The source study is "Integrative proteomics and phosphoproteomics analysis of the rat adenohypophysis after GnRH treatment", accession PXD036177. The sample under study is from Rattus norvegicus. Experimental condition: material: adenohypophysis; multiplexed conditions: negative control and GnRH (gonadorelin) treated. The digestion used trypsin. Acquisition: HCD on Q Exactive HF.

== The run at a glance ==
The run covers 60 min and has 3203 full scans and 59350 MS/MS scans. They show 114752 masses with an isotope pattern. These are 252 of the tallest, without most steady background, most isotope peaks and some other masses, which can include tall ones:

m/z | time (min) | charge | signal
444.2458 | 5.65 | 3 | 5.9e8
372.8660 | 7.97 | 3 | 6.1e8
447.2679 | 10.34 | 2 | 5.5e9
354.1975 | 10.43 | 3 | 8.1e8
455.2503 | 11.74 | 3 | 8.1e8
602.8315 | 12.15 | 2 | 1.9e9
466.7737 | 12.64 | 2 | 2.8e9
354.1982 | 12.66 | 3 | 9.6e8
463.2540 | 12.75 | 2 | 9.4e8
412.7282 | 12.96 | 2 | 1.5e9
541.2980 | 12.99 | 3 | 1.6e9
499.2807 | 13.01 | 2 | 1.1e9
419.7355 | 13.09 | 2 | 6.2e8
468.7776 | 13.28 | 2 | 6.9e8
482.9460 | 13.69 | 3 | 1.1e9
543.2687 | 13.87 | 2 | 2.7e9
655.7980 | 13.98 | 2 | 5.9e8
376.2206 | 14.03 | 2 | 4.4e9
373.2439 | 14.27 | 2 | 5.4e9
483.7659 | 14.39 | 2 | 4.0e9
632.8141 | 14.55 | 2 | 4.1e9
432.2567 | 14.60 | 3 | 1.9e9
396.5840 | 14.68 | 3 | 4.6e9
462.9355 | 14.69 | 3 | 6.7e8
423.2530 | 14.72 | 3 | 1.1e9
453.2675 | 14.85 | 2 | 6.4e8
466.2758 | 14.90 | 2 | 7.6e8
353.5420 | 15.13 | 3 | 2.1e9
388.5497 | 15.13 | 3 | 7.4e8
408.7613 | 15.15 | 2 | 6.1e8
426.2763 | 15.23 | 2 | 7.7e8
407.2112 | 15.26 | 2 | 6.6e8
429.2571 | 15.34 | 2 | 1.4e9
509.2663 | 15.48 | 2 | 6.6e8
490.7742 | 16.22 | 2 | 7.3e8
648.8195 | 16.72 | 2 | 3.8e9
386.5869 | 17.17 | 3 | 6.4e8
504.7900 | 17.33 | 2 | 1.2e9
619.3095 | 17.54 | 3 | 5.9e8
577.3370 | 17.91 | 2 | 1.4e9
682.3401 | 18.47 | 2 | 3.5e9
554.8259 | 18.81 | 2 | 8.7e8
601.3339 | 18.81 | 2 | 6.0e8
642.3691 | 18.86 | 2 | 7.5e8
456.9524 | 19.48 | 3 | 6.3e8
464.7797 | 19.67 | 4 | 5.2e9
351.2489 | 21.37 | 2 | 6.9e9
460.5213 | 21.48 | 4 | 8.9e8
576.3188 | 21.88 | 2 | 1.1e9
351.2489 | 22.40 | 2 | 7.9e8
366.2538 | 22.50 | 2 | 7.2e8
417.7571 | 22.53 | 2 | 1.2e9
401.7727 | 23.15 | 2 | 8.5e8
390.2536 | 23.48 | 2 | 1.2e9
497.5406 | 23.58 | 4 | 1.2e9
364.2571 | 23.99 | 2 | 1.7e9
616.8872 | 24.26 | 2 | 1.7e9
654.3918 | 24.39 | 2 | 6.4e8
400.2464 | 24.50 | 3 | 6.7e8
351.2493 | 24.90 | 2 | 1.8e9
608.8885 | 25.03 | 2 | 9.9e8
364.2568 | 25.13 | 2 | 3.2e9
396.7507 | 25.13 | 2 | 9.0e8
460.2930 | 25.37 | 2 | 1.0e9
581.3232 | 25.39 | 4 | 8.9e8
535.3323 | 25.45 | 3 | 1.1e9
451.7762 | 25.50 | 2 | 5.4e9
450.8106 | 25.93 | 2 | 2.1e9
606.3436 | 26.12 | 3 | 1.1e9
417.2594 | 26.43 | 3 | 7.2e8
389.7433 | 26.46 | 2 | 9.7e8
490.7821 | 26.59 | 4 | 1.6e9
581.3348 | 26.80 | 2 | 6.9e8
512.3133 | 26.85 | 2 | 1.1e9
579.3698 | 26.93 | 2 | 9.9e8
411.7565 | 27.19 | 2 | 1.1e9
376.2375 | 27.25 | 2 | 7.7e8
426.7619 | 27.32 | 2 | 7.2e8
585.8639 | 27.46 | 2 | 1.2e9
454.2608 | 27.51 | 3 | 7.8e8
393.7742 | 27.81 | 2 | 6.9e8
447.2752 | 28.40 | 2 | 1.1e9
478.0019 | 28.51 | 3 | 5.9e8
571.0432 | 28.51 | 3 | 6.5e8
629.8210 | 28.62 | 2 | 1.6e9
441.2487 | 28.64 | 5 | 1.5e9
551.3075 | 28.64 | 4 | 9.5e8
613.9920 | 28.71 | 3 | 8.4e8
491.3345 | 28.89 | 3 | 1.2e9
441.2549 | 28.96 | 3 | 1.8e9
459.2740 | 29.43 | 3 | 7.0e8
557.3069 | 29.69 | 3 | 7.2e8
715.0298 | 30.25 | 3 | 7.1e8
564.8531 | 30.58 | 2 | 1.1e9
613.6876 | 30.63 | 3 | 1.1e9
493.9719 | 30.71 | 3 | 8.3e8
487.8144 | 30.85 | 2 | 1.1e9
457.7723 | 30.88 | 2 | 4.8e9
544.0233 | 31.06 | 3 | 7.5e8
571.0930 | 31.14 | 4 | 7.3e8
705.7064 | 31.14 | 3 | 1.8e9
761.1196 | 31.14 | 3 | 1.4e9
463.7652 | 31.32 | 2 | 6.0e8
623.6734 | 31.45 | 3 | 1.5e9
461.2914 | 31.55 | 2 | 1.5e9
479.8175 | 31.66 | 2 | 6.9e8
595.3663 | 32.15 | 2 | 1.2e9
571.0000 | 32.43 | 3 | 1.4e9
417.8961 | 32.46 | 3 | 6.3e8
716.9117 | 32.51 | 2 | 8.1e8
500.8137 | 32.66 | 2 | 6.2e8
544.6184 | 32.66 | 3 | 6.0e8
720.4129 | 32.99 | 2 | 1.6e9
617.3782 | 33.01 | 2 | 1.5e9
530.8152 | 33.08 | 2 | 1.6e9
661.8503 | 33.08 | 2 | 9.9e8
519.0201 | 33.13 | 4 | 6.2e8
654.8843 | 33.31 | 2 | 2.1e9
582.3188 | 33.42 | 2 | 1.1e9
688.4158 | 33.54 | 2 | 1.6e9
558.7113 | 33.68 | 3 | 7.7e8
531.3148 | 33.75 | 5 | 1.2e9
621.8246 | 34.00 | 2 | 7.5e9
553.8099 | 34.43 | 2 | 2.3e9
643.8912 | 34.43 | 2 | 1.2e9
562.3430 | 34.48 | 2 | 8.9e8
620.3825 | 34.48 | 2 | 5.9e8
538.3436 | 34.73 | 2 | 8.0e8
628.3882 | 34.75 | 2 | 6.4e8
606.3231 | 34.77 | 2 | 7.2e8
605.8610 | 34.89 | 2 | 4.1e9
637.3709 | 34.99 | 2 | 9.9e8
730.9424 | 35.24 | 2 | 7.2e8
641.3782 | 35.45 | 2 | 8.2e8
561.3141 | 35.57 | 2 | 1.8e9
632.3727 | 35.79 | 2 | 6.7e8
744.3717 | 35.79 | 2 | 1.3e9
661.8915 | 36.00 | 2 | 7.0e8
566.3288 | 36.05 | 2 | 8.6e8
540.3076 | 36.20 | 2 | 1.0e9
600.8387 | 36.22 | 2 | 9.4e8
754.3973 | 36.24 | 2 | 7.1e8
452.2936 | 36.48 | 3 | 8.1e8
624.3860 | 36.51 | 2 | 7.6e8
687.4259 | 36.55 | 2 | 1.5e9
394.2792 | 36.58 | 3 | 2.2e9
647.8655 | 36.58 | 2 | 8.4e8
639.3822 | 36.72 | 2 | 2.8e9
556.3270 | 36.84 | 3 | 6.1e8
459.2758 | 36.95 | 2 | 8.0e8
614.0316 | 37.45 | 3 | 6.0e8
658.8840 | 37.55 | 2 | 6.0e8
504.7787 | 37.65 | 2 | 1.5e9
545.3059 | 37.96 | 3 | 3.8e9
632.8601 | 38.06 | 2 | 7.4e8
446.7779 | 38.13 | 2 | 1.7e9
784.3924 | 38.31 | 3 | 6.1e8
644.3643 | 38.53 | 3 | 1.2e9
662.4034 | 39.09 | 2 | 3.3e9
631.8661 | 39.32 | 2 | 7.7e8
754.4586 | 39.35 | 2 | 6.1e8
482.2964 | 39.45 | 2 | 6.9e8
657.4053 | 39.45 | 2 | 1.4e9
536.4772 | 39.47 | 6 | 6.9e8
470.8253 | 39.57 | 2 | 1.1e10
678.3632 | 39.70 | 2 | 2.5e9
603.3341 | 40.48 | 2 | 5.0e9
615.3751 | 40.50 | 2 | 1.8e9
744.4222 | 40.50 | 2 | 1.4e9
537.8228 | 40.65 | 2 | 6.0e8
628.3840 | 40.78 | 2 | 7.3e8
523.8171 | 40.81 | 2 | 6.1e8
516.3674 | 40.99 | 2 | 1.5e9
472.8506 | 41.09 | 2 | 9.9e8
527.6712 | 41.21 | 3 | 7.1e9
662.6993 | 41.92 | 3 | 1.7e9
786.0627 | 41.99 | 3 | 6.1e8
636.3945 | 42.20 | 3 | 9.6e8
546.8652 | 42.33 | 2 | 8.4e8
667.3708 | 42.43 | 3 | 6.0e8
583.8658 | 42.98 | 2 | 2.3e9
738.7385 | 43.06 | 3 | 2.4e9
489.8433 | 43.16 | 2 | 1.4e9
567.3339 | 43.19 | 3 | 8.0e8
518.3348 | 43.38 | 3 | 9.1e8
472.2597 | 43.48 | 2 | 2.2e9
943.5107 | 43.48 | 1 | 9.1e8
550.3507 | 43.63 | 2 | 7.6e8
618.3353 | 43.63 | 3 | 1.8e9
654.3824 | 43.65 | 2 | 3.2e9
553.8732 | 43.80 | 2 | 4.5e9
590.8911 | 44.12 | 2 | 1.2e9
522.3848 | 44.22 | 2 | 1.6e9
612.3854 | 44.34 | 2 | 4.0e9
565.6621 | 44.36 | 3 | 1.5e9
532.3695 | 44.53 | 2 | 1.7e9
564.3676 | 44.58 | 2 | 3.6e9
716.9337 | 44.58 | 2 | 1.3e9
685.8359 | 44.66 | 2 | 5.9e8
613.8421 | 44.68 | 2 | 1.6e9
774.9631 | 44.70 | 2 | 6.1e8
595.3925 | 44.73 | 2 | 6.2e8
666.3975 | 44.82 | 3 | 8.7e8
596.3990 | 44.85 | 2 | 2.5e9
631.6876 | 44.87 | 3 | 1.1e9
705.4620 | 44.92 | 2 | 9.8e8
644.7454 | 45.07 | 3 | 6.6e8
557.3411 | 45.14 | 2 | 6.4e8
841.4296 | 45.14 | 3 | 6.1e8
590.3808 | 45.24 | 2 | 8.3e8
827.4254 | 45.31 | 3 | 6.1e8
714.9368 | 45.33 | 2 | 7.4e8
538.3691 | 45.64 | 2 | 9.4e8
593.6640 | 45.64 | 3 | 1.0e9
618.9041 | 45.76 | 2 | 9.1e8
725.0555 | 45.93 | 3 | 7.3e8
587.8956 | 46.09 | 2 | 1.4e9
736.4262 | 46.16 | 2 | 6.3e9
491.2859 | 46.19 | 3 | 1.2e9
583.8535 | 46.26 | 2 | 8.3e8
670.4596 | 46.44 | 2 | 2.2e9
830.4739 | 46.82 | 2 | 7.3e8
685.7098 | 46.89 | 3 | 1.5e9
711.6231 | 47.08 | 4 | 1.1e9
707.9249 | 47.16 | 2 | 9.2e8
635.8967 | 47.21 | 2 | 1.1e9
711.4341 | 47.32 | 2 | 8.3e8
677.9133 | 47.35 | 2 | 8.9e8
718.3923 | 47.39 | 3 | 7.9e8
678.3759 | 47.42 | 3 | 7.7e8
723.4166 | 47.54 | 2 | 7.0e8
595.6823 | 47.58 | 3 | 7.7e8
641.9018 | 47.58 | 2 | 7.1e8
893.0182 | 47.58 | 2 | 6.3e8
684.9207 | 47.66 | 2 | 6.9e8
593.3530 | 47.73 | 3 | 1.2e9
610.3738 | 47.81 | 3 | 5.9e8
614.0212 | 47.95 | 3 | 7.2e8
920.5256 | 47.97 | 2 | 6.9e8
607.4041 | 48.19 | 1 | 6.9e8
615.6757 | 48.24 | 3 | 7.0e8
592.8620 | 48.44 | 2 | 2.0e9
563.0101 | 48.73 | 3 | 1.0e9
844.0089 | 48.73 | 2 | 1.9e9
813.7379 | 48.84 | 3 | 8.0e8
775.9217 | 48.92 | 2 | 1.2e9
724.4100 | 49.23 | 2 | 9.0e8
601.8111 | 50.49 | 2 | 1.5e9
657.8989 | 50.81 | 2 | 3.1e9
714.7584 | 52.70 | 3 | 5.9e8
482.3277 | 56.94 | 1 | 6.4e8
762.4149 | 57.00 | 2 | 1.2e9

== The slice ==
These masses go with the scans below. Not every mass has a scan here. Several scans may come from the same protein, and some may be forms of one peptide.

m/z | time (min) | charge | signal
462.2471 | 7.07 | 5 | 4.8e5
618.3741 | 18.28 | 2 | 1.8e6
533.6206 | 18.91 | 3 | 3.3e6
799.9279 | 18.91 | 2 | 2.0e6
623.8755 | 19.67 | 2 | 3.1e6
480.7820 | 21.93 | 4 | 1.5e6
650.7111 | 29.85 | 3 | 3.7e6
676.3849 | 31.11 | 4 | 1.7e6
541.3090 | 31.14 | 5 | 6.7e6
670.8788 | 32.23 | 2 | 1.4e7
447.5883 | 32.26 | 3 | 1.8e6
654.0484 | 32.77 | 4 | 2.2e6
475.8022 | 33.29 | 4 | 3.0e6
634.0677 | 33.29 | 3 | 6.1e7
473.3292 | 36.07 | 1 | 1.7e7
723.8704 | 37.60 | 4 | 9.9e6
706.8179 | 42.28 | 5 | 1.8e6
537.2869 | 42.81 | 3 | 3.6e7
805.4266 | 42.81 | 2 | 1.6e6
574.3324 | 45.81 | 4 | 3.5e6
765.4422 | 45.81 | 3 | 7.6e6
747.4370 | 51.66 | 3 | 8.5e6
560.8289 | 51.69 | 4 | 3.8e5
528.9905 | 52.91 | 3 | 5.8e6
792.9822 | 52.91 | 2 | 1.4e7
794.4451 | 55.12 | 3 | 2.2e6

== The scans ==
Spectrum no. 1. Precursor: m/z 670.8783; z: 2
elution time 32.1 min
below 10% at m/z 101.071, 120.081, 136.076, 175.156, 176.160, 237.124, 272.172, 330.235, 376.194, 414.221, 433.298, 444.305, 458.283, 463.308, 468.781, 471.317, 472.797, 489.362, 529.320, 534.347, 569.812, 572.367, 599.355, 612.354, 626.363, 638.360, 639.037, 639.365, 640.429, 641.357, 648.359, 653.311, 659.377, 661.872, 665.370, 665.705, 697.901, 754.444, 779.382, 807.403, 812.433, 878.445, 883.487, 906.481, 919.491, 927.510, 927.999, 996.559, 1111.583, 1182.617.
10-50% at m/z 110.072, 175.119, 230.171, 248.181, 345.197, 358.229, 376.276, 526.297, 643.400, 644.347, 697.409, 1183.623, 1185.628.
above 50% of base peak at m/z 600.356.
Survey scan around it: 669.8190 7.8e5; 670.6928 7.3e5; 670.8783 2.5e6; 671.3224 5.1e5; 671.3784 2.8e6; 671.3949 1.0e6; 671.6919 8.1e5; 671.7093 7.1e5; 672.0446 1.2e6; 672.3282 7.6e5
Match: (tmt)-DLADYASK(tmt)
Confidence: 0.99
From: Ubiquitin conjugation factor E4 A (Ube4a, Q6P7A2)
Peak assignments:
| m/z | ion |
|---|---|
| 376.276 | y1+ |
| 463.308 | y2+ |
| 534.347 | y3+ |
| 697.409 | y4+ |
| 812.433 | y5+ |
| 996.559 | y7+ |
| 345.197 | b1+ |
| 458.283 | b2+ |
| 529.320 | b3+ |
| 644.347 | b4+ |
| 807.403 | b5+ |
| 878.445 | b6+ |
| 661.872 | precursor-H2O++ |
| 136.076 | Y immonium |
| 230.171 | tag ion |

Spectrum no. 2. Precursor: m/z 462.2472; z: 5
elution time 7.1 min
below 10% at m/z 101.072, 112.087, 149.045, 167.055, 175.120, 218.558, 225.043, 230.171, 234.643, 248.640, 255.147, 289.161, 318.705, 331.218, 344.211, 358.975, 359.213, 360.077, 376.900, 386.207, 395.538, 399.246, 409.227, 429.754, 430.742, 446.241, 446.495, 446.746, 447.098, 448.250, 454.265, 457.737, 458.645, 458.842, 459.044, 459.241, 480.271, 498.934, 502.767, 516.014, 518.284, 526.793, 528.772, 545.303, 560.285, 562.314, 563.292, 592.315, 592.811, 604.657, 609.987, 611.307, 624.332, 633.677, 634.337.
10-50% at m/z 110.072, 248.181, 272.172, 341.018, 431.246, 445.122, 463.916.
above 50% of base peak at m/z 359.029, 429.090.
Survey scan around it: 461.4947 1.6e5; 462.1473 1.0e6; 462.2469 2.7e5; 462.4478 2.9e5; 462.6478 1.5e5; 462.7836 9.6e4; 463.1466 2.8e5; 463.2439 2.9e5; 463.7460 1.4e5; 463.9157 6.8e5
Match: unidentified

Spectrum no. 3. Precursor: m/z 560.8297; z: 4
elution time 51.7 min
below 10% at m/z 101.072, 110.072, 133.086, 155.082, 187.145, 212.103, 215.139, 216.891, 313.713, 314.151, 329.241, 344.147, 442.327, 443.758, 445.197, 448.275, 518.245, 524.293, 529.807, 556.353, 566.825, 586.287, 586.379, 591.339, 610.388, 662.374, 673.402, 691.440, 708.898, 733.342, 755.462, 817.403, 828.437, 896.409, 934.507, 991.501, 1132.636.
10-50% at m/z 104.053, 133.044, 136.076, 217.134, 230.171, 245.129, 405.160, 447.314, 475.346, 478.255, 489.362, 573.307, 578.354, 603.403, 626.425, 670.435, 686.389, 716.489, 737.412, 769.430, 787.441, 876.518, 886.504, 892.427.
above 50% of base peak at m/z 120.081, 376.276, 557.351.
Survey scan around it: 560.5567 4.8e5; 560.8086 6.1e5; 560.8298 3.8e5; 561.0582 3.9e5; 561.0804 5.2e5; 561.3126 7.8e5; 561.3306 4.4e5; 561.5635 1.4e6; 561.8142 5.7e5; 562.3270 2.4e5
Match: (tmt)-VIDLPGGGAVFVMEHLK(tmt)
Confidence: 0.99
From: protein-ribulosamine 3-kinase (Fn3k, D3ZZU8)
Peak assignments:
| m/z | ion |
|---|---|
| 376.276 | y1+ |
| 489.362 | y2+ |
| 626.425 | y3+ |
| 313.713 | y3++ |
| 755.462 | y4+ |
| 886.504 | y5+ |
| 443.758 | y5++ |
| 1132.636 | y7+ |
| 566.825 | y7++ |
| 708.898 | y11++ |
| 737.412 | y12++ |
| 524.293 | y13+++ |
| 329.241 | b1+ |
| 442.327 | b2+ |
| 557.351 | b3+ |
| 670.435 | b4+ |
| 155.082 | internal PG |
| 212.103 | internal PGG |
| 104.053 | M immonium |
| 110.072 | H immonium |
| 120.081 | F immonium |
| 230.171 | tag ion |

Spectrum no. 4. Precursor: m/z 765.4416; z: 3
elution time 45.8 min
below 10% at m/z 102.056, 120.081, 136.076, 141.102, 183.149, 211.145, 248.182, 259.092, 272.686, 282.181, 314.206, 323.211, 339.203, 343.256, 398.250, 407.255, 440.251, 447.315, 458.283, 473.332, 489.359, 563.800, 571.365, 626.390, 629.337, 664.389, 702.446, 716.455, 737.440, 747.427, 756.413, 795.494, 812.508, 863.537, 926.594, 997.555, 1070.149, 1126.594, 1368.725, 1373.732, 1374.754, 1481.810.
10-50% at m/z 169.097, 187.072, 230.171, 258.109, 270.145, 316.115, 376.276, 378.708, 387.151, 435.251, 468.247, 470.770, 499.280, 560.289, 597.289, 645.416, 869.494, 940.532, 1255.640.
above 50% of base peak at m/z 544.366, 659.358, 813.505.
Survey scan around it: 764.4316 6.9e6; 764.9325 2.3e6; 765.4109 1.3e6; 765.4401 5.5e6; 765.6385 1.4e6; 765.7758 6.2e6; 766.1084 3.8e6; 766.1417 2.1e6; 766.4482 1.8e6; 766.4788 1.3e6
Match: (tmt)-NTDVPIAGEEILPATPAK(tmt)
Confidence: 0.99
From: Crystallin beta-gamma domain containing 1 (Crybg1, D3ZD79)
Peak assignments:
| m/z | ion |
|---|---|
| 376.276 | y1+ |
| 447.315 | y2+ |
| 544.366 | y3+ |
| 272.686 | y3++ |
| 645.416 | y4+ |
| 323.211 | y4++ |
| 716.455 | y5+ |
| 813.505 | y6+ |
| 407.255 | y6++ |
| 926.594 | y7+ |
| 560.289 | b3+ |
| 659.358 | b4+ |
| 756.413 | b5+ |
| 869.494 | b6+ |
| 940.532 | b7+ |
| 997.555 | b8+ |
| 1126.594 | b9+ |
| 1255.640 | b10+ |
| 1368.725 | b11+ |
| 1481.810 | b12+ |
| 314.206 | y4-H2O++ |
| 795.494 | y6-H2O+ |
| 398.250 | y6-H2O++ |
| 141.102 | internal PA-CO |
| 169.097 | internal PA |
| 183.149 | internal PI-CO |
| 187.072 | internal GE |
| 211.145 | internal PI |
| 258.109 | internal AGE |
| 259.092 | internal EE |
| 270.145 | internal PAT |
| 282.181 | internal PIA |
| 316.115 | internal GEE |
| 339.203 | internal PIAG |
| 387.151 | internal AGEE |
| 468.247 | internal PIAGE |
| 597.289 | internal PIAGEE |
| 102.056 | E immonium |
| 230.171 | tag ion |

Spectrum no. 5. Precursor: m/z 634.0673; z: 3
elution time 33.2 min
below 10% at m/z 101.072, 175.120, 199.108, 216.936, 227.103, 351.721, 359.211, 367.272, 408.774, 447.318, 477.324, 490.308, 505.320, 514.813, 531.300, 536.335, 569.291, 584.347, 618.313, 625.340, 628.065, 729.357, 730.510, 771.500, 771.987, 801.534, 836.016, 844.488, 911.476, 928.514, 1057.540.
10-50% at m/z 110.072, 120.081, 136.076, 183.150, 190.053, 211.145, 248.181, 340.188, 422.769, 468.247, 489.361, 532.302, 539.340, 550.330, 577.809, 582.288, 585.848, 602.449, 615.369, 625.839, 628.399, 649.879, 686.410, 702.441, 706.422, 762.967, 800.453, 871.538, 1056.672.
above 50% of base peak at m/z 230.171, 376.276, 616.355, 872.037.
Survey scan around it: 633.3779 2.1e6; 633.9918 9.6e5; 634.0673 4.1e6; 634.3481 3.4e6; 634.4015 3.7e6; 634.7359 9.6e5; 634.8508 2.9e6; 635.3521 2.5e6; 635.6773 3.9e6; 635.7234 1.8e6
Match: (tmt)-EQK(tmt)PSAAQLLK(tmt)
Confidence: 0.99
From: Cysteine--tRNA ligase, cytoplasmic (Cars1, A6HYC6)
Peak assignments:
| m/z | ion |
|---|---|
| 376.276 | y1+ |
| 489.361 | y2+ |
| 602.449 | y3+ |
| 730.510 | y4+ |
| 801.534 | y5+ |
| 1056.672 | y8+ |
| 771.500 | y10++ |
| 359.211 | b1+ |
| 422.769 | b3++ |
| 514.813 | b5++ |
| 550.330 | b6++ |
| 585.848 | b7++ |
| 649.879 | b8++ |
| 706.422 | b9++ |
| 762.967 | b10++ |
| 628.065 | precursor-H2O+++ |
| 628.399 | precursor-NH3+++ |
| 101.072 | Q immonium |
| 230.171 | tag ion |

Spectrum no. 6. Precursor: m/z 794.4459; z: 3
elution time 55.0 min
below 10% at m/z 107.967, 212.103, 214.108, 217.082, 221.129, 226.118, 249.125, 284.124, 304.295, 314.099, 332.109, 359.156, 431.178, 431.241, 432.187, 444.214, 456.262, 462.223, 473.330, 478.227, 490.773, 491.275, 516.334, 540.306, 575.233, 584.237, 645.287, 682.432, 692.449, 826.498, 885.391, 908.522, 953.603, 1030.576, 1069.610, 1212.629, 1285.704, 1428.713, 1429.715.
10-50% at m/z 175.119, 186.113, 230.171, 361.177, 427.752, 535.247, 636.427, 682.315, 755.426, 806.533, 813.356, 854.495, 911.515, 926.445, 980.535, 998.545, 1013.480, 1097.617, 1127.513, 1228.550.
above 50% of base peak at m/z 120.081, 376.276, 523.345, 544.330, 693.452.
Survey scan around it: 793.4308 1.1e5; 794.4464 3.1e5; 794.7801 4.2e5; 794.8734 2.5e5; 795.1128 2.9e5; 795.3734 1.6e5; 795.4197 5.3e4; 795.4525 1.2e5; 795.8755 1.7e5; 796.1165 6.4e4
Match: (tmt)-SNLPNVGSVDTDFLGLFK(tmt)
Confidence: 0.99
From: Crystallin beta-gamma domain containing 1 (Crybg1, D3ZD79)
Peak assignments:
| m/z | ion |
|---|---|
| 376.276 | y1+ |
| 523.345 | y2+ |
| 636.427 | y3+ |
| 693.452 | y4+ |
| 806.533 | y5+ |
| 953.603 | y6+ |
| 431.241 | b2+ |
| 544.330 | b3+ |
| 755.426 | b5+ |
| 854.495 | b6+ |
| 911.515 | b7+ |
| 998.545 | b8+ |
| 1097.617 | b9+ |
| 1428.713 | b12+ |
| 980.535 | b8-H2O+ |
| 516.334 | a3+ |
| 826.498 | a6+ |
| 212.103 | internal PN |
| 217.082 | internal DT |
| 314.099 | internal DTD-H2O |
| 332.109 | internal DTD |
| 359.156 | internal GSVD |
| 431.178 | internal VDTD |
| 120.081 | F immonium |
| 230.171 | tag ion |
| 1429.715 | b12+ 13C |

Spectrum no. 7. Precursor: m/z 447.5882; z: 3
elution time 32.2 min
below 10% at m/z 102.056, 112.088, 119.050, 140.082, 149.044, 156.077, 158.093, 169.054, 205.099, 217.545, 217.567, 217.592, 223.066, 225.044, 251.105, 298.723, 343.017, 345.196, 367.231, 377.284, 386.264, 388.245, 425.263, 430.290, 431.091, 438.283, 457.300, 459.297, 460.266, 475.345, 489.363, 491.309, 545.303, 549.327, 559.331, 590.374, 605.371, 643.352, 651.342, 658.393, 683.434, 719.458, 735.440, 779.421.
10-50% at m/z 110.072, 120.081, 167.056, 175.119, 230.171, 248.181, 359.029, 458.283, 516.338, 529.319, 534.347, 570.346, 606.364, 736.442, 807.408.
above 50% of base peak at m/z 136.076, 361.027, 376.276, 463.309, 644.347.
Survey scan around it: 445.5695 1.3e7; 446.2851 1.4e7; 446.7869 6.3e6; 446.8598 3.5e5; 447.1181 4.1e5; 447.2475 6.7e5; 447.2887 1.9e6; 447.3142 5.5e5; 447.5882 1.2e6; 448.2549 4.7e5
The same neutral mass as scan 1, at another charge and at about the same time. The peaks in common include that scan's b1+, b2+, b3+, b4+, b5+, y1+, y2+ and y3+.
Match: (tmt)-DLADYASK(tmt)
Confidence: 0.99
From: Ubiquitin conjugation factor E4 A (Ube4a, Q6P7A2)
Peak assignments:
| m/z | ion |
|---|---|
| 376.276 | y1+ |
| 463.309 | y2+ |
| 534.347 | y3+ |
| 345.196 | b1+ |
| 458.283 | b2+ |
| 529.319 | b3+ |
| 644.347 | b4+ |
| 807.408 | b5+ |
| 516.338 | y3-H2O+ |
| 430.290 | a2+ |
| 779.421 | a5+ |
| 136.076 | Y immonium |
| 230.171 | tag ion |

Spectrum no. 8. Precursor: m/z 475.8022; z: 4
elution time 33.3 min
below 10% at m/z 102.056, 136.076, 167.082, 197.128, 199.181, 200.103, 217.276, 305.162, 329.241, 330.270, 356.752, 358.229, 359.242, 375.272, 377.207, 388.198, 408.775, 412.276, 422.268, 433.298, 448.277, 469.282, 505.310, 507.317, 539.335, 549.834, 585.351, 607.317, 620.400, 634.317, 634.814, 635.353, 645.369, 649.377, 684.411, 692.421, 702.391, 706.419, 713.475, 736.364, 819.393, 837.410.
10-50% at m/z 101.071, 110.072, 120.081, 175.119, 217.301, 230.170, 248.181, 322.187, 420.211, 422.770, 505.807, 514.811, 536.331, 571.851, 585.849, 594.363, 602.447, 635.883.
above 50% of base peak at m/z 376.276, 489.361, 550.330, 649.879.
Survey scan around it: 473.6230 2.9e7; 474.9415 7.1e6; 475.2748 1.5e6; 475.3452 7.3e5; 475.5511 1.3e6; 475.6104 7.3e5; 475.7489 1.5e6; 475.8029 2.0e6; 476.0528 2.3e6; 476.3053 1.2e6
The same neutral mass as scan 5, in a different charge state and at about the same time. Shared peaks include that scan's b5++, b6++, b7++, b8++, b9++, y1+, y2+ and y3+.
Match: (tmt)-EQK(tmt)PSAAQLLK(tmt)
Confidence: 0.99
From: Cysteine--tRNA ligase, cytoplasmic (Cars1, A6HYC6)
Peak assignments:
| m/z | ion |
|---|---|
| 376.276 | y1+ |
| 489.361 | y2+ |
| 602.447 | y3+ |
| 422.770 | b3++ |
| 514.811 | b5++ |
| 550.330 | b6++ |
| 585.849 | b7++ |
| 649.879 | b8++ |
| 706.419 | b9++ |
| 713.475 | y4-NH3+ |
| 505.807 | b5-H2O++ |
| 200.103 | internal AQ |
| 101.071 | Q immonium |
| 102.056 | E immonium |
| 230.170 | tag ion |

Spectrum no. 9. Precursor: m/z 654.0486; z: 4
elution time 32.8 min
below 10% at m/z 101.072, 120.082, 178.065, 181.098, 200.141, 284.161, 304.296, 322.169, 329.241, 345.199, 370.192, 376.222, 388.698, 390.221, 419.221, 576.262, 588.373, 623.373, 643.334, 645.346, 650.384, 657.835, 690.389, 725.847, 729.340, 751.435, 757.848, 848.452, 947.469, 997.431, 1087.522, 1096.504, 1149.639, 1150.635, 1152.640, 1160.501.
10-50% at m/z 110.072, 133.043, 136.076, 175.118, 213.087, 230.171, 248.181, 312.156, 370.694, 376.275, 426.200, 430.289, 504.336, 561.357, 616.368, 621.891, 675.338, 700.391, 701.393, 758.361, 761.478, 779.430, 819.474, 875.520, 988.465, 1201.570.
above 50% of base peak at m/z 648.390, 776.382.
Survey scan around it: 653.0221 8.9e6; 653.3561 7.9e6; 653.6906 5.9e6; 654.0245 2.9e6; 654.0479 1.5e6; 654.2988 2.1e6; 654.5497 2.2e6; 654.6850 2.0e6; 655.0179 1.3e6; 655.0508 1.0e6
Match: (tmt)-VTWYC(cam)C(cam)GPTVYDASHM(ox)GHAR
Confidence: 0.90
From: Cysteine--tRNA ligase, cytoplasmic (Cars1, A6HYC6)
Peak assignments:
| m/z | ion |
|---|---|
| 175.118 | y1+ |
| 997.431 | y9+ |
| 1160.501 | y10+ |
| 729.340 | y13++ |
| 757.848 | y14++ |
| 329.241 | b1+ |
| 430.289 | b2+ |
| 616.368 | b3+ |
| 779.430 | b4+ |
| 1096.504 | y10-CH4SO+ |
| 725.847 | y14-CH4SO++ |
| 588.373 | a3+ |
| 751.435 | a4+ |
| 110.072 | H immonium |
| 133.043 | C(cam) immonium |
| 136.076 | Y immonium |
| 230.171 | tag ion |
Probably co-isolated: (tmt)-GC(cam)EVTPDVNISGQK(tmt), charge 3, m/z 654.69; its peaks: y1+ 376.275, y2+ 504.336, y3+ 561.357, y4+ 648.390, b4+ 675.338, y5+ 761.478, b5+ 776.382, y6+ 875.520, b7+ 988.465, b9+ 1201.570

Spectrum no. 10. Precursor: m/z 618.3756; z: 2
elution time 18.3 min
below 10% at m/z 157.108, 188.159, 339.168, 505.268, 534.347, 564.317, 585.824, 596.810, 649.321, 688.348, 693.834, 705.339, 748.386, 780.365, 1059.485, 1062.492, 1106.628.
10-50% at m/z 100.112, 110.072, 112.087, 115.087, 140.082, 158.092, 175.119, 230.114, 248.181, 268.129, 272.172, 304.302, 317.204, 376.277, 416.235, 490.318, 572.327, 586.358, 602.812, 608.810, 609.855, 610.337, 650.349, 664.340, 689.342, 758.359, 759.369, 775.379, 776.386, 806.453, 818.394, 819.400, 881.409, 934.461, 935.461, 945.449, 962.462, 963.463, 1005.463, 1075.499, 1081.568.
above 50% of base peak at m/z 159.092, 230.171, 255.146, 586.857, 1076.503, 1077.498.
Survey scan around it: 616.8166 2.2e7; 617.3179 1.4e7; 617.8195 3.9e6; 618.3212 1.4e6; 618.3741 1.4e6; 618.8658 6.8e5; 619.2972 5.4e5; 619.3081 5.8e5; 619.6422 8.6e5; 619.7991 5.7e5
Match: (tmt)-SLGSQASK(tmt)
Confidence: 0.30
Alternatives: (tmt)-SMGTK(tmt)PR selected as M+1 0.15
Different peptides fit this precursor.
From: protein-ribulosamine 3-kinase (Fn3k, D3ZZU8), if the peptide is right
Peak assignments for the first candidate:
| m/z | ion |
|---|---|
| 376.277 | y1+ |
| 534.347 | y3+ |
| 806.453 | y6+ |
| 317.204 | b1+ |
| 609.855 | precursor-NH3++ |
| 230.171 | tag ion |

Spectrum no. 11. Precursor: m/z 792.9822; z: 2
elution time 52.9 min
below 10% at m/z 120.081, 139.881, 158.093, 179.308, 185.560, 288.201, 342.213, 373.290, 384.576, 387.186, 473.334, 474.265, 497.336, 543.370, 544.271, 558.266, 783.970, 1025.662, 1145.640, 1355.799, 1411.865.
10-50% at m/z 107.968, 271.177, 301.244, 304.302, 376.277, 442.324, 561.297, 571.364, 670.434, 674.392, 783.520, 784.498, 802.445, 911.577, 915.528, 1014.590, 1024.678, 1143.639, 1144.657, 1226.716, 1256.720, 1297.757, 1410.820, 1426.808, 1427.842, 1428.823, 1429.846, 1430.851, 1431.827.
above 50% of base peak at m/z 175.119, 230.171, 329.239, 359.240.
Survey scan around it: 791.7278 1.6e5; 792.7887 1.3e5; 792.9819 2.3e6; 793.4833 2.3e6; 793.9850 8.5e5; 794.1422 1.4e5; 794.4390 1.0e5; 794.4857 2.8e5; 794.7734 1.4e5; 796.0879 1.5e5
Match: (tmt)-VLEVLQLSDALR
Confidence: 0.99
From: Cysteine--tRNA ligase, cytoplasmic (Cars1, A6HYC6)
Peak assignments:
| m/z | ion |
|---|---|
| 175.119 | y1+ |
| 288.201 | y2+ |
| 359.240 | y3+ |
| 474.265 | y4+ |
| 561.297 | y5+ |
| 674.392 | y6+ |
| 802.445 | y7+ |
| 915.528 | y8+ |
| 1014.590 | y9+ |
| 1143.639 | y10+ |
| 1256.720 | y11+ |
| 329.239 | b1+ |
| 442.324 | b2+ |
| 571.364 | b3+ |
| 670.434 | b4+ |
| 783.520 | b5+ |
| 911.577 | b6+ |
| 1024.678 | b7+ |
| 1226.716 | b9+ |
| 1297.757 | b10+ |
| 1410.820 | b11+ |
| 158.093 | y1-NH3+ |
| 271.177 | y2-NH3+ |
| 342.213 | y3-NH3+ |
| 544.271 | y5-NH3+ |
| 301.244 | a1+ |
| 543.370 | a3+ |
| 783.970 | precursor-H2O++ |
| 387.186 | internal LSDA |
| 230.171 | tag ion |

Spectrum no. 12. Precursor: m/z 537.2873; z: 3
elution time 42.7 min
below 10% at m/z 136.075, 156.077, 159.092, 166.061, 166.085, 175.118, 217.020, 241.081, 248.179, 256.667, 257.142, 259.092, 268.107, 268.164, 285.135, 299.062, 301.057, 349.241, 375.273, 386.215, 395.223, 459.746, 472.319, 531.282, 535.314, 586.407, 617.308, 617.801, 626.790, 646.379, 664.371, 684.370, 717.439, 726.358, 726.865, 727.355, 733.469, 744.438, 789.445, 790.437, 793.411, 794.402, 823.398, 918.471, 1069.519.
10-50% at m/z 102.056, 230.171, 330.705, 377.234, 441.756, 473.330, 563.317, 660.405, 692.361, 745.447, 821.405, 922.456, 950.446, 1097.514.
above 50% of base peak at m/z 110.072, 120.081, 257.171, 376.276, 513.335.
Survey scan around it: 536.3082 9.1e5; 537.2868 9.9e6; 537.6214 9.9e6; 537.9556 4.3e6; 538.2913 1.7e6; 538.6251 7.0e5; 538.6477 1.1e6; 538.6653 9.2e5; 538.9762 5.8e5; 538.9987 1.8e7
Match: (tmt)-FWEEEFHK(tmt)
Confidence: 0.99
From: Cysteine--tRNA ligase, cytoplasmic (Cars1, A6HYC6)
Peak assignments:
| m/z | ion |
|---|---|
| 376.276 | y1+ |
| 513.335 | y2+ |
| 257.171 | y2++ |
| 660.405 | y3+ |
| 330.705 | y3++ |
| 789.445 | y4+ |
| 395.223 | y4++ |
| 459.746 | y5++ |
| 617.308 | y7++ |
| 377.234 | b1+ |
| 563.317 | b2+ |
| 692.361 | b3+ |
| 821.405 | b4+ |
| 950.446 | b5+ |
| 1097.514 | b6+ |
| 349.241 | a1+ |
| 664.371 | a3+ |
| 793.411 | a4+ |
| 922.456 | a5+ |
| 1069.519 | a6+ |
| 531.282 | precursor-H2O+++ |
| 241.081 | internal EE-H2O |
| 257.142 | internal FH-CO |
| 259.092 | internal EE |
| 285.135 | internal FH |
| 102.056 | E immonium |
| 110.072 | H immonium |
| 120.081 | F immonium |
| 159.092 | W immonium |
| 230.171 | tag ion |

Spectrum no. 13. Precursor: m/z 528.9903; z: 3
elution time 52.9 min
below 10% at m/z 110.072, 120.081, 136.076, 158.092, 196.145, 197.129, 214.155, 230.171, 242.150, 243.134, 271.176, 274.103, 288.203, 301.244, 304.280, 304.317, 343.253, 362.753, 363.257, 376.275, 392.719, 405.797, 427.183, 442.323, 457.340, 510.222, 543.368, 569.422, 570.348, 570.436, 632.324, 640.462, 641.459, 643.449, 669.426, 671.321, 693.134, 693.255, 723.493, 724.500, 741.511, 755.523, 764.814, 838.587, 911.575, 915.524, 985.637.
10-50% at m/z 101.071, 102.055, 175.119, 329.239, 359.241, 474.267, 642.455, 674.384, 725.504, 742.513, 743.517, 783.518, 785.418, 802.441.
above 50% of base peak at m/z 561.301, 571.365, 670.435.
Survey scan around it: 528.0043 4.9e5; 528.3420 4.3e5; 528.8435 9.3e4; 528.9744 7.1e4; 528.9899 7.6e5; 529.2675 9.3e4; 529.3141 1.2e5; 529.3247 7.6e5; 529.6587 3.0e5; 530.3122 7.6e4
Same neutral mass as scan 11, in a different charge state and at about the same time. Shared peaks include scan 11's y1+, y2+, y3+, y4+, y5+, y6+, y7+ and y8+.
Match: (tmt)-VLEVLQLSDALR
Confidence: 0.99
From: Cysteine--tRNA ligase, cytoplasmic (Cars1, A6HYC6)
Peak assignments:
| m/z | ion |
|---|---|
| 175.119 | y1+ |
| 288.203 | y2+ |
| 359.241 | y3+ |
| 474.267 | y4+ |
| 561.301 | y5+ |
| 674.384 | y6+ |
| 802.441 | y7+ |
| 915.524 | y8+ |
| 329.239 | b1+ |
| 442.323 | b2+ |
| 571.365 | b3+ |
| 670.435 | b4+ |
| 783.518 | b5+ |
| 911.575 | b6+ |
| 158.092 | y1-NH3+ |
| 271.176 | y2-NH3+ |
| 785.418 | y7-NH3+ |
| 392.719 | y7-H2O++ |
| 301.244 | a1+ |
| 543.368 | a3+ |
| 755.523 | a5+ |
| 214.155 | internal LQ-CO |
| 242.150 | internal LQ |
| 243.134 | internal LE |
| 274.103 | internal SDA |
| 101.071 | Q immonium |
| 102.055 | E immonium |
| 230.171 | tag ion |

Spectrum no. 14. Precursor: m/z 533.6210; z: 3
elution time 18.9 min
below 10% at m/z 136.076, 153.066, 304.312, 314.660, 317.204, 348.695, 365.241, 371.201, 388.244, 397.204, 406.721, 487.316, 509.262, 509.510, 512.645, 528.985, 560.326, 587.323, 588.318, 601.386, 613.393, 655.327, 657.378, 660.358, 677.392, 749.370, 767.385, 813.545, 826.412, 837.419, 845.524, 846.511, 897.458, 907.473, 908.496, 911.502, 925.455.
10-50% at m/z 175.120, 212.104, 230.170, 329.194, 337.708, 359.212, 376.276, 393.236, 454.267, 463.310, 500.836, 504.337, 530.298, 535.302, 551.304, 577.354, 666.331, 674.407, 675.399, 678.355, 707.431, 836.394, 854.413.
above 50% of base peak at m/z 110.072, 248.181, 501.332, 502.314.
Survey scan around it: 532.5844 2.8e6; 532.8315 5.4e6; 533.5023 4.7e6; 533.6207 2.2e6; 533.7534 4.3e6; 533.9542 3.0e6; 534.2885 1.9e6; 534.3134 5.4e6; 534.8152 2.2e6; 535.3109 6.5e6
Match: (tmt)-ASYDTSAPNSK(tmt)
Confidence: 0.99
From: N(6)-adenosine-methyltransferase non-catalytic subunit METTL14 (Mettl14, A6HVI9)
Peak assignments:
| m/z | ion |
|---|---|
| 376.276 | y1+ |
| 463.310 | y2+ |
| 577.354 | y3+ |
| 674.407 | y4+ |
| 337.708 | y4++ |
| 388.244 | b2+ |
| 551.304 | b3+ |
| 666.331 | b4+ |
| 767.385 | b5+ |
| 854.413 | b6+ |
| 925.455 | b7+ |
| 560.326 | y3-NH3+ |
| 657.378 | y4-NH3+ |
| 329.194 | y4-NH3++ |
| 749.370 | b5-H2O+ |
| 836.394 | b6-H2O+ |
| 897.458 | a7+ |
| 136.076 | Y immonium |
| 230.170 | tag ion |

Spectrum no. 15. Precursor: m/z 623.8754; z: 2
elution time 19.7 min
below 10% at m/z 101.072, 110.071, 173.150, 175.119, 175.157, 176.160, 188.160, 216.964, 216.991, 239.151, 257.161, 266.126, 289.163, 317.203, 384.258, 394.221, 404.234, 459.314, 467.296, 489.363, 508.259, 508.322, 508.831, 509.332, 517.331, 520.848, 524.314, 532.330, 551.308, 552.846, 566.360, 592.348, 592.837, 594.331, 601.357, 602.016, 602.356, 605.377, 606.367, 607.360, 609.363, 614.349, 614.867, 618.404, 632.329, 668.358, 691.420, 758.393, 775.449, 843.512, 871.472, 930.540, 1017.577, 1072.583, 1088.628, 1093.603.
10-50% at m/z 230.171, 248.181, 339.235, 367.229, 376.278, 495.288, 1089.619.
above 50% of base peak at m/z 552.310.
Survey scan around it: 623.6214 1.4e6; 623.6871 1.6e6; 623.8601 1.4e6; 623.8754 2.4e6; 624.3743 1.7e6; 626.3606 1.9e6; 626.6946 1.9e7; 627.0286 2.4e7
Match: (tmt)-SSPQEIK(tmt)
Confidence: 0.90
From: Ubiquitin conjugation factor E4 A (Ube4a, Q6P7A2)
Peak assignments:
| m/z | ion |
|---|---|
| 376.278 | y1+ |
| 489.363 | y2+ |
| 618.404 | y3+ |
| 843.512 | y5+ |
| 930.540 | y6+ |
| 317.203 | b1+ |
| 404.234 | b2+ |
| 758.393 | b5+ |
| 871.472 | b6+ |
| 614.867 | precursor-H2O++ |
| 101.072 | Q immonium |
| 230.171 | tag ion |

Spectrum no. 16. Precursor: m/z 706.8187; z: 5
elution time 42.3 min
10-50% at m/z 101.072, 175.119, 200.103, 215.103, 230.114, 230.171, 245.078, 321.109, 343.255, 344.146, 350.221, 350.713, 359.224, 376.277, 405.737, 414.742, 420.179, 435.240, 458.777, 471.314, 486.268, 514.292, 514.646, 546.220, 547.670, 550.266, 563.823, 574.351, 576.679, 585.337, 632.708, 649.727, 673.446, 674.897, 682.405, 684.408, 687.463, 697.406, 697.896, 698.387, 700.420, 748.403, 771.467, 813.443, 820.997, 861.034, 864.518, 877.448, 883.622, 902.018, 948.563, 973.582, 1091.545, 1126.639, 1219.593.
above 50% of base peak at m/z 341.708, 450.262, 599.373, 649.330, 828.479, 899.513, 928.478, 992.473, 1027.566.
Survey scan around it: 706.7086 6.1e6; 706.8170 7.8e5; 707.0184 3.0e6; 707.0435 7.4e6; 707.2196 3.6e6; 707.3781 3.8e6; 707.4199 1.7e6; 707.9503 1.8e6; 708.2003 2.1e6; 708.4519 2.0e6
Match: (tmt)-K(tmt)K(tmt)ENQPEVSPALQLLQNHDPISK(tmt)
Confidence: 0.90
From: Crystallin beta-gamma domain containing 1 (Crybg1, D3ZD79)
Peak assignments:
| m/z | ion |
|---|---|
| 376.277 | y1+ |
| 673.446 | y4+ |
| 697.406 | y10++ |
| 902.018 | y14++ |
| 771.467 | b7++ |
| 514.646 | b7+++ |
| 820.997 | b8++ |
| 547.670 | b8+++ |
| 864.518 | b9++ |
| 576.679 | b9+++ |
| 948.563 | b11++ |
| 632.708 | b11+++ |
| 101.072 | Q immonium |
| 230.171 | tag ion |
Probably co-isolated: (tmt)-LQQTQAQVDEVVDIM(ox)R, charge 3, m/z 706.71; its peaks: y1+ 175.119, y3+ 435.240, b2+ 471.314, y4+ 550.266, b3+ 599.373, y5+ 649.330, b4+ 700.420, y6+ 748.403, b5+ 828.479, y7+ 877.448, b6+ 899.513, y8+ 992.473, y9+ 1091.545, b8+ 1126.639, y10+ 1219.593

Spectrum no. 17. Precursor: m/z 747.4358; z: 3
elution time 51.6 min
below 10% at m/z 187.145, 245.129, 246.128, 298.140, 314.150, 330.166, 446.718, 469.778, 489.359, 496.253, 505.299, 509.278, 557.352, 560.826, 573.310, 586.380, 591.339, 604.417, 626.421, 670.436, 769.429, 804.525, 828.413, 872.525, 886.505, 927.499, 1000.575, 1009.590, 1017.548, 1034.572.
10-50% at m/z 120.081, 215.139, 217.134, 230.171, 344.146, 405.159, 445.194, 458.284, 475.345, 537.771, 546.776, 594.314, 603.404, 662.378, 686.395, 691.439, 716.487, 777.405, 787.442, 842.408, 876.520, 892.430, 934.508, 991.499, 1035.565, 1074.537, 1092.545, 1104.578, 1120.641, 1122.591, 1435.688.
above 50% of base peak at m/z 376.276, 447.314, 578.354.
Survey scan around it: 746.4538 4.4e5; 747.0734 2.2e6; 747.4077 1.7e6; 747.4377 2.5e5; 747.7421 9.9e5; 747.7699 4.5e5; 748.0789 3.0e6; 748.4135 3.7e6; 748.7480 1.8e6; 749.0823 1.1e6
The same neutral mass as scan 3, at another charge and at about the same time. The peaks in common include scan 3's b3+, b4+, y1+, y2+, y3+ and y5+.
Match: (tmt)-VIDLPGGGAVFVMEHLK(tmt)
Confidence: 0.90
From: protein-ribulosamine 3-kinase (Fn3k, D3ZZU8)
Peak assignments:
| m/z | ion |
|---|---|
| 376.276 | y1+ |
| 489.359 | y2+ |
| 626.421 | y3+ |
| 886.505 | y5+ |
| 557.352 | b3+ |
| 670.436 | b4+ |
| 1009.590 | b9+ |
| 120.081 | F immonium |
| 230.171 | tag ion |
Probably co-isolated: (tmt)-M(ox)TLADDVTLDDLIMAK(tmt), charge 3, m/z 747.07; its peaks: y2+ 447.314, y3+ 578.354, b3+ 591.339, b4+ 662.378, y4+ 691.439, b5+ 777.405, y5+ 804.525, b6+ 892.430, b7+ 991.499, y7+ 1034.572, b8+ 1092.545, b11+ 1435.688

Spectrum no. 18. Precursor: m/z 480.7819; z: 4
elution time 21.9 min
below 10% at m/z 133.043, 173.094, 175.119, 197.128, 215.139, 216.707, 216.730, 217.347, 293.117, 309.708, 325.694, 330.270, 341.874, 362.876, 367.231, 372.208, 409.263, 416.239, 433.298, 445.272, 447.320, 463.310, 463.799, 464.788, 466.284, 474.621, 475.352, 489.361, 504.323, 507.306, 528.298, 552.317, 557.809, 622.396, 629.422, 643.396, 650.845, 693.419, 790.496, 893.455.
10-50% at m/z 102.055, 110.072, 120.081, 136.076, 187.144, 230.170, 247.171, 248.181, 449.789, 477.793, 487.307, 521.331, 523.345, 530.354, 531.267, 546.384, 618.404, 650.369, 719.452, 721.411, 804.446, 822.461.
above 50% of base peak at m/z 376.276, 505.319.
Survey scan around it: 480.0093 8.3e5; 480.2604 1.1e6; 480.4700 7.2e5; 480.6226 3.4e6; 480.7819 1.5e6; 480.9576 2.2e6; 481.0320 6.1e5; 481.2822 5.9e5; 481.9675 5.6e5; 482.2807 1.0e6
Match: (tmt)-TK(tmt)EHC(cam)LM(ox)GIK(tmt)
Confidence: 0.99
From: N(6)-adenosine-methyltransferase non-catalytic subunit METTL14 (Mettl14, A6HVI9)
Peak assignments:
| m/z | ion |
|---|---|
| 376.276 | y1+ |
| 489.361 | y2+ |
| 546.384 | y3+ |
| 693.419 | y4+ |
| 409.263 | b3++ |
| 477.793 | b4++ |
| 557.809 | b5++ |
| 372.208 | b5+++ |
| 629.422 | y4-CH4SO+ |
| 102.055 | E immonium |
| 110.072 | H immonium |
| 133.043 | C(cam) immonium |
| 230.170 | tag ion |

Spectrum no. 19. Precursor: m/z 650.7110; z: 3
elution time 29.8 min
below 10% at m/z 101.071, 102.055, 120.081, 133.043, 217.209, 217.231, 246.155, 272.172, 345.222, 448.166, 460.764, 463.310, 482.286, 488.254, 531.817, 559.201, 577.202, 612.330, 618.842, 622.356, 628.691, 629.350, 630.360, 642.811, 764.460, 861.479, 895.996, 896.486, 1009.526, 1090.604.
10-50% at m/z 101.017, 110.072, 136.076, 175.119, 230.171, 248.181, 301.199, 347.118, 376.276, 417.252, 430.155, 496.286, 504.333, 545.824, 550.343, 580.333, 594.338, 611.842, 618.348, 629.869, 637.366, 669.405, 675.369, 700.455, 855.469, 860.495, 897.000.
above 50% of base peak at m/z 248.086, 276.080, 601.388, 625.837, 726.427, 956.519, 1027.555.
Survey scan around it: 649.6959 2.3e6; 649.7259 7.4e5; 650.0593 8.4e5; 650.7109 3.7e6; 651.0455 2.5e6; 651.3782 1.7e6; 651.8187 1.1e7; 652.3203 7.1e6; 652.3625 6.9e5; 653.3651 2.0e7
Match: (tmt)-K(tmt)MDSAVC(cam)VPQK(tmt)
Confidence: 0.99
From: Crystallin beta-gamma domain containing 1 (Crybg1, D3ZD79)
Peak assignments:
| m/z | ion |
|---|---|
| 376.276 | y1+ |
| 504.333 | y2+ |
| 601.388 | y3+ |
| 301.199 | y3++ |
| 700.455 | y4+ |
| 860.495 | y5+ |
| 417.252 | b3++ |
| 460.764 | b4++ |
| 496.286 | b5++ |
| 545.824 | b6++ |
| 625.837 | b7++ |
| 675.369 | b8++ |
| 101.071 | Q immonium |
| 133.043 | C(cam) immonium |
| 230.171 | tag ion |

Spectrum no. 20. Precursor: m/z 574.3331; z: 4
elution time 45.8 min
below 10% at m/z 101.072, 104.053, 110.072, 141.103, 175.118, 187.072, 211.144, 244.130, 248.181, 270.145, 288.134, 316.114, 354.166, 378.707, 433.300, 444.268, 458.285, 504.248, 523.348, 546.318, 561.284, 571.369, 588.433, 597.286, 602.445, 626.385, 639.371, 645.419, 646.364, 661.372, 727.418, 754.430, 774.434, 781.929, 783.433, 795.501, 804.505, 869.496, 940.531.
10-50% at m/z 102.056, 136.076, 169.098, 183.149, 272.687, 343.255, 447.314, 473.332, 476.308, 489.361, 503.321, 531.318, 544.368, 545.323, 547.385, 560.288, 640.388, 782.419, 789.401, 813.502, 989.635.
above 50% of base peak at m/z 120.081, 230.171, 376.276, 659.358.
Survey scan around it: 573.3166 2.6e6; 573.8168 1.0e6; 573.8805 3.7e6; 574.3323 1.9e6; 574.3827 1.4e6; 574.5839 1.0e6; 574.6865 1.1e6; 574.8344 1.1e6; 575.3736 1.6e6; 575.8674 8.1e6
The same neutral mass as scan 4, in a different charge state and at about the same time. Shared peaks include scan 4's b6+, b7+, y1+, y2+, y3+, y3++, y4+ and y6+.
Match: (tmt)-NTDVPIAGEEILPATPAK(tmt)
Confidence: 0.99
From: Crystallin beta-gamma domain containing 1 (Crybg1, D3ZD79)
Peak assignments:
| m/z | ion |
|---|---|
| 376.276 | y1+ |
| 447.314 | y2+ |
| 544.368 | y3+ |
| 272.687 | y3++ |
| 645.419 | y4+ |
| 813.502 | y6+ |
| 560.288 | b3+ |
| 659.358 | b4+ |
| 869.496 | b6+ |
| 940.531 | b7+ |
| 795.501 | y6-H2O+ |
| 270.145 | internal PAT |
| 316.114 | internal GEE |
| 597.286 | internal PIAGEE |
| 102.056 | E immonium |
| 230.171 | tag ion |

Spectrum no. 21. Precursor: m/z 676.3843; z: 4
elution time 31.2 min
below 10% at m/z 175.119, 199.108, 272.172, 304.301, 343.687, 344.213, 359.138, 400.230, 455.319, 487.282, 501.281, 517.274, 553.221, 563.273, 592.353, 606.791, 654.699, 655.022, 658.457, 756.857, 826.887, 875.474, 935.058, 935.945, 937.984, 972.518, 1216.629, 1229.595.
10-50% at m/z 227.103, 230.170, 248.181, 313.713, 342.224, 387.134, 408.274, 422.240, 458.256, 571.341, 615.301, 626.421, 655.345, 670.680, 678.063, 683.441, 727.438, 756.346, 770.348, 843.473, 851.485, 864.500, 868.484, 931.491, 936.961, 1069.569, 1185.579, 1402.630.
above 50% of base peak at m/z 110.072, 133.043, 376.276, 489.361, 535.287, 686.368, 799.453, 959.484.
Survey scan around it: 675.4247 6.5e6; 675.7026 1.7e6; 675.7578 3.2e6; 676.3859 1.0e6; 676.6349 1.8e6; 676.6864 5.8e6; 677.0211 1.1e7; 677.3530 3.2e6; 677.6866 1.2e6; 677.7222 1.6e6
Match: (tmt)-VLPGMHHPIQMK(tmt)PADSEK(tmt)
Confidence: 0.90
From: CUGBP Elav-like family member 1 (Celf1, Q4QQT3)
Peak assignments:
| m/z | ion |
|---|---|
| 376.276 | y1+ |
| 592.353 | y3+ |
| 875.474 | y6+ |
| 851.485 | y11++ |
| 727.438 | b5+ |
| 864.500 | b6+ |
| 501.281 | b7++ |
| 110.072 | H immonium |
| 230.170 | tag ion |
Probably co-isolated: (tmt)-NNIDIC(cam)PEC(cam)GHLK(tmt), charge 3, m/z 676.69; its peaks: b2+ 458.256, y2+ 489.361, b3+ 571.341, y3+ 626.421, y4+ 683.441, b4+ 686.368, b5+ 799.453, y5+ 843.473, b6+ 959.484, y6+ 972.518, y7+ 1069.569, b8+ 1185.579, y8+ 1229.595, b10+ 1402.630

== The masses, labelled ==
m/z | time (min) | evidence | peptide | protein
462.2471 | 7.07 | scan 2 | unknown | -
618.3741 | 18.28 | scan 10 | (tmt)-SLGSQASK(tmt) (only a guess) | Fn3k, if the peptide is right
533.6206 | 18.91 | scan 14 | (tmt)-ASYDTSAPNSK(tmt) | Mettl14
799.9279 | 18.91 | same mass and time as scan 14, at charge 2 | (tmt)-ASYDTSAPNSK(tmt) | Mettl14
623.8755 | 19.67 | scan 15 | (tmt)-SSPQEIK(tmt) | Ube4a
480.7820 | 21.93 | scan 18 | (tmt)-TK(tmt)EHC(cam)LM(ox)GIK(tmt) | Mettl14
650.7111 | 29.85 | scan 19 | (tmt)-K(tmt)MDSAVC(cam)VPQK(tmt) | Crybg1
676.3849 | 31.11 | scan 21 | (tmt)-VLPGMHHPIQMK(tmt)PADSEK(tmt) | Celf1
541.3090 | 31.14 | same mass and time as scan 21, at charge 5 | (tmt)-VLPGMHHPIQMK(tmt)PADSEK(tmt) | Celf1
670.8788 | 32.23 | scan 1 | (tmt)-DLADYASK(tmt) | Ube4a
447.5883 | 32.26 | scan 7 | (tmt)-DLADYASK(tmt) | Ube4a
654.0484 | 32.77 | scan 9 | (tmt)-VTWYC(cam)C(cam)GPTVYDASHM(ox)GHAR | Cars1
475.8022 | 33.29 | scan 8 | (tmt)-EQK(tmt)PSAAQLLK(tmt) | Cars1
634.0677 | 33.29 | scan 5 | (tmt)-EQK(tmt)PSAAQLLK(tmt) | Cars1
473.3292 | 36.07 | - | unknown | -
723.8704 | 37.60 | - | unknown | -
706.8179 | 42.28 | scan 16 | (tmt)-K(tmt)K(tmt)ENQPEVSPALQLLQNHDPISK(tmt) | Crybg1
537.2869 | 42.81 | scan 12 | (tmt)-FWEEEFHK(tmt) | Cars1
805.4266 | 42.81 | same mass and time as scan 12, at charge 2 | (tmt)-FWEEEFHK(tmt) | Cars1
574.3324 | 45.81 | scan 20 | (tmt)-NTDVPIAGEEILPATPAK(tmt) | Crybg1
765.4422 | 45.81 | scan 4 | (tmt)-NTDVPIAGEEILPATPAK(tmt) | Crybg1
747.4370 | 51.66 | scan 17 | (tmt)-VIDLPGGGAVFVMEHLK(tmt) | Fn3k
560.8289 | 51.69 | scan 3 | (tmt)-VIDLPGGGAVFVMEHLK(tmt) | Fn3k
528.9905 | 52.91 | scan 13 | (tmt)-VLEVLQLSDALR | Cars1
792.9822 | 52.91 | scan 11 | (tmt)-VLEVLQLSDALR | Cars1
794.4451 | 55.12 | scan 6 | (tmt)-SNLPNVGSVDTDFLGLFK(tmt) | Crybg1

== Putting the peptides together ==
- Scans 1, 7 and 15: 2 peptides of Ubiquitin conjugation factor E4 A (Ube4a, Q6P7A2). These scans cover residues 358-364 and 767-774 of its 1066 residues.
- Scans 4, 6, 16, 19 and 20: 4 peptides of Crystallin beta-gamma domain containing 1 (Crybg1, D3ZD79). These scans cover residues 712-729, 1069-1079, 1119-1141 and 1329-1346 of its 2080 residues.
- Scans 5, 8, 9, 11, 12 and 13: 4 peptides of Cysteine--tRNA ligase, cytoplasmic (Cars1, A6HYC6). These scans cover residues 133-152, 200-210, 301-308 and 690-701 of its 831 residues.
- Scans 14 and 18: 2 peptides of N(6)-adenosine-methyltransferase non-catalytic subunit METTL14 (Mettl14, A6HVI9). These scans cover residues 53-63 and 284-293 of its 456 residues.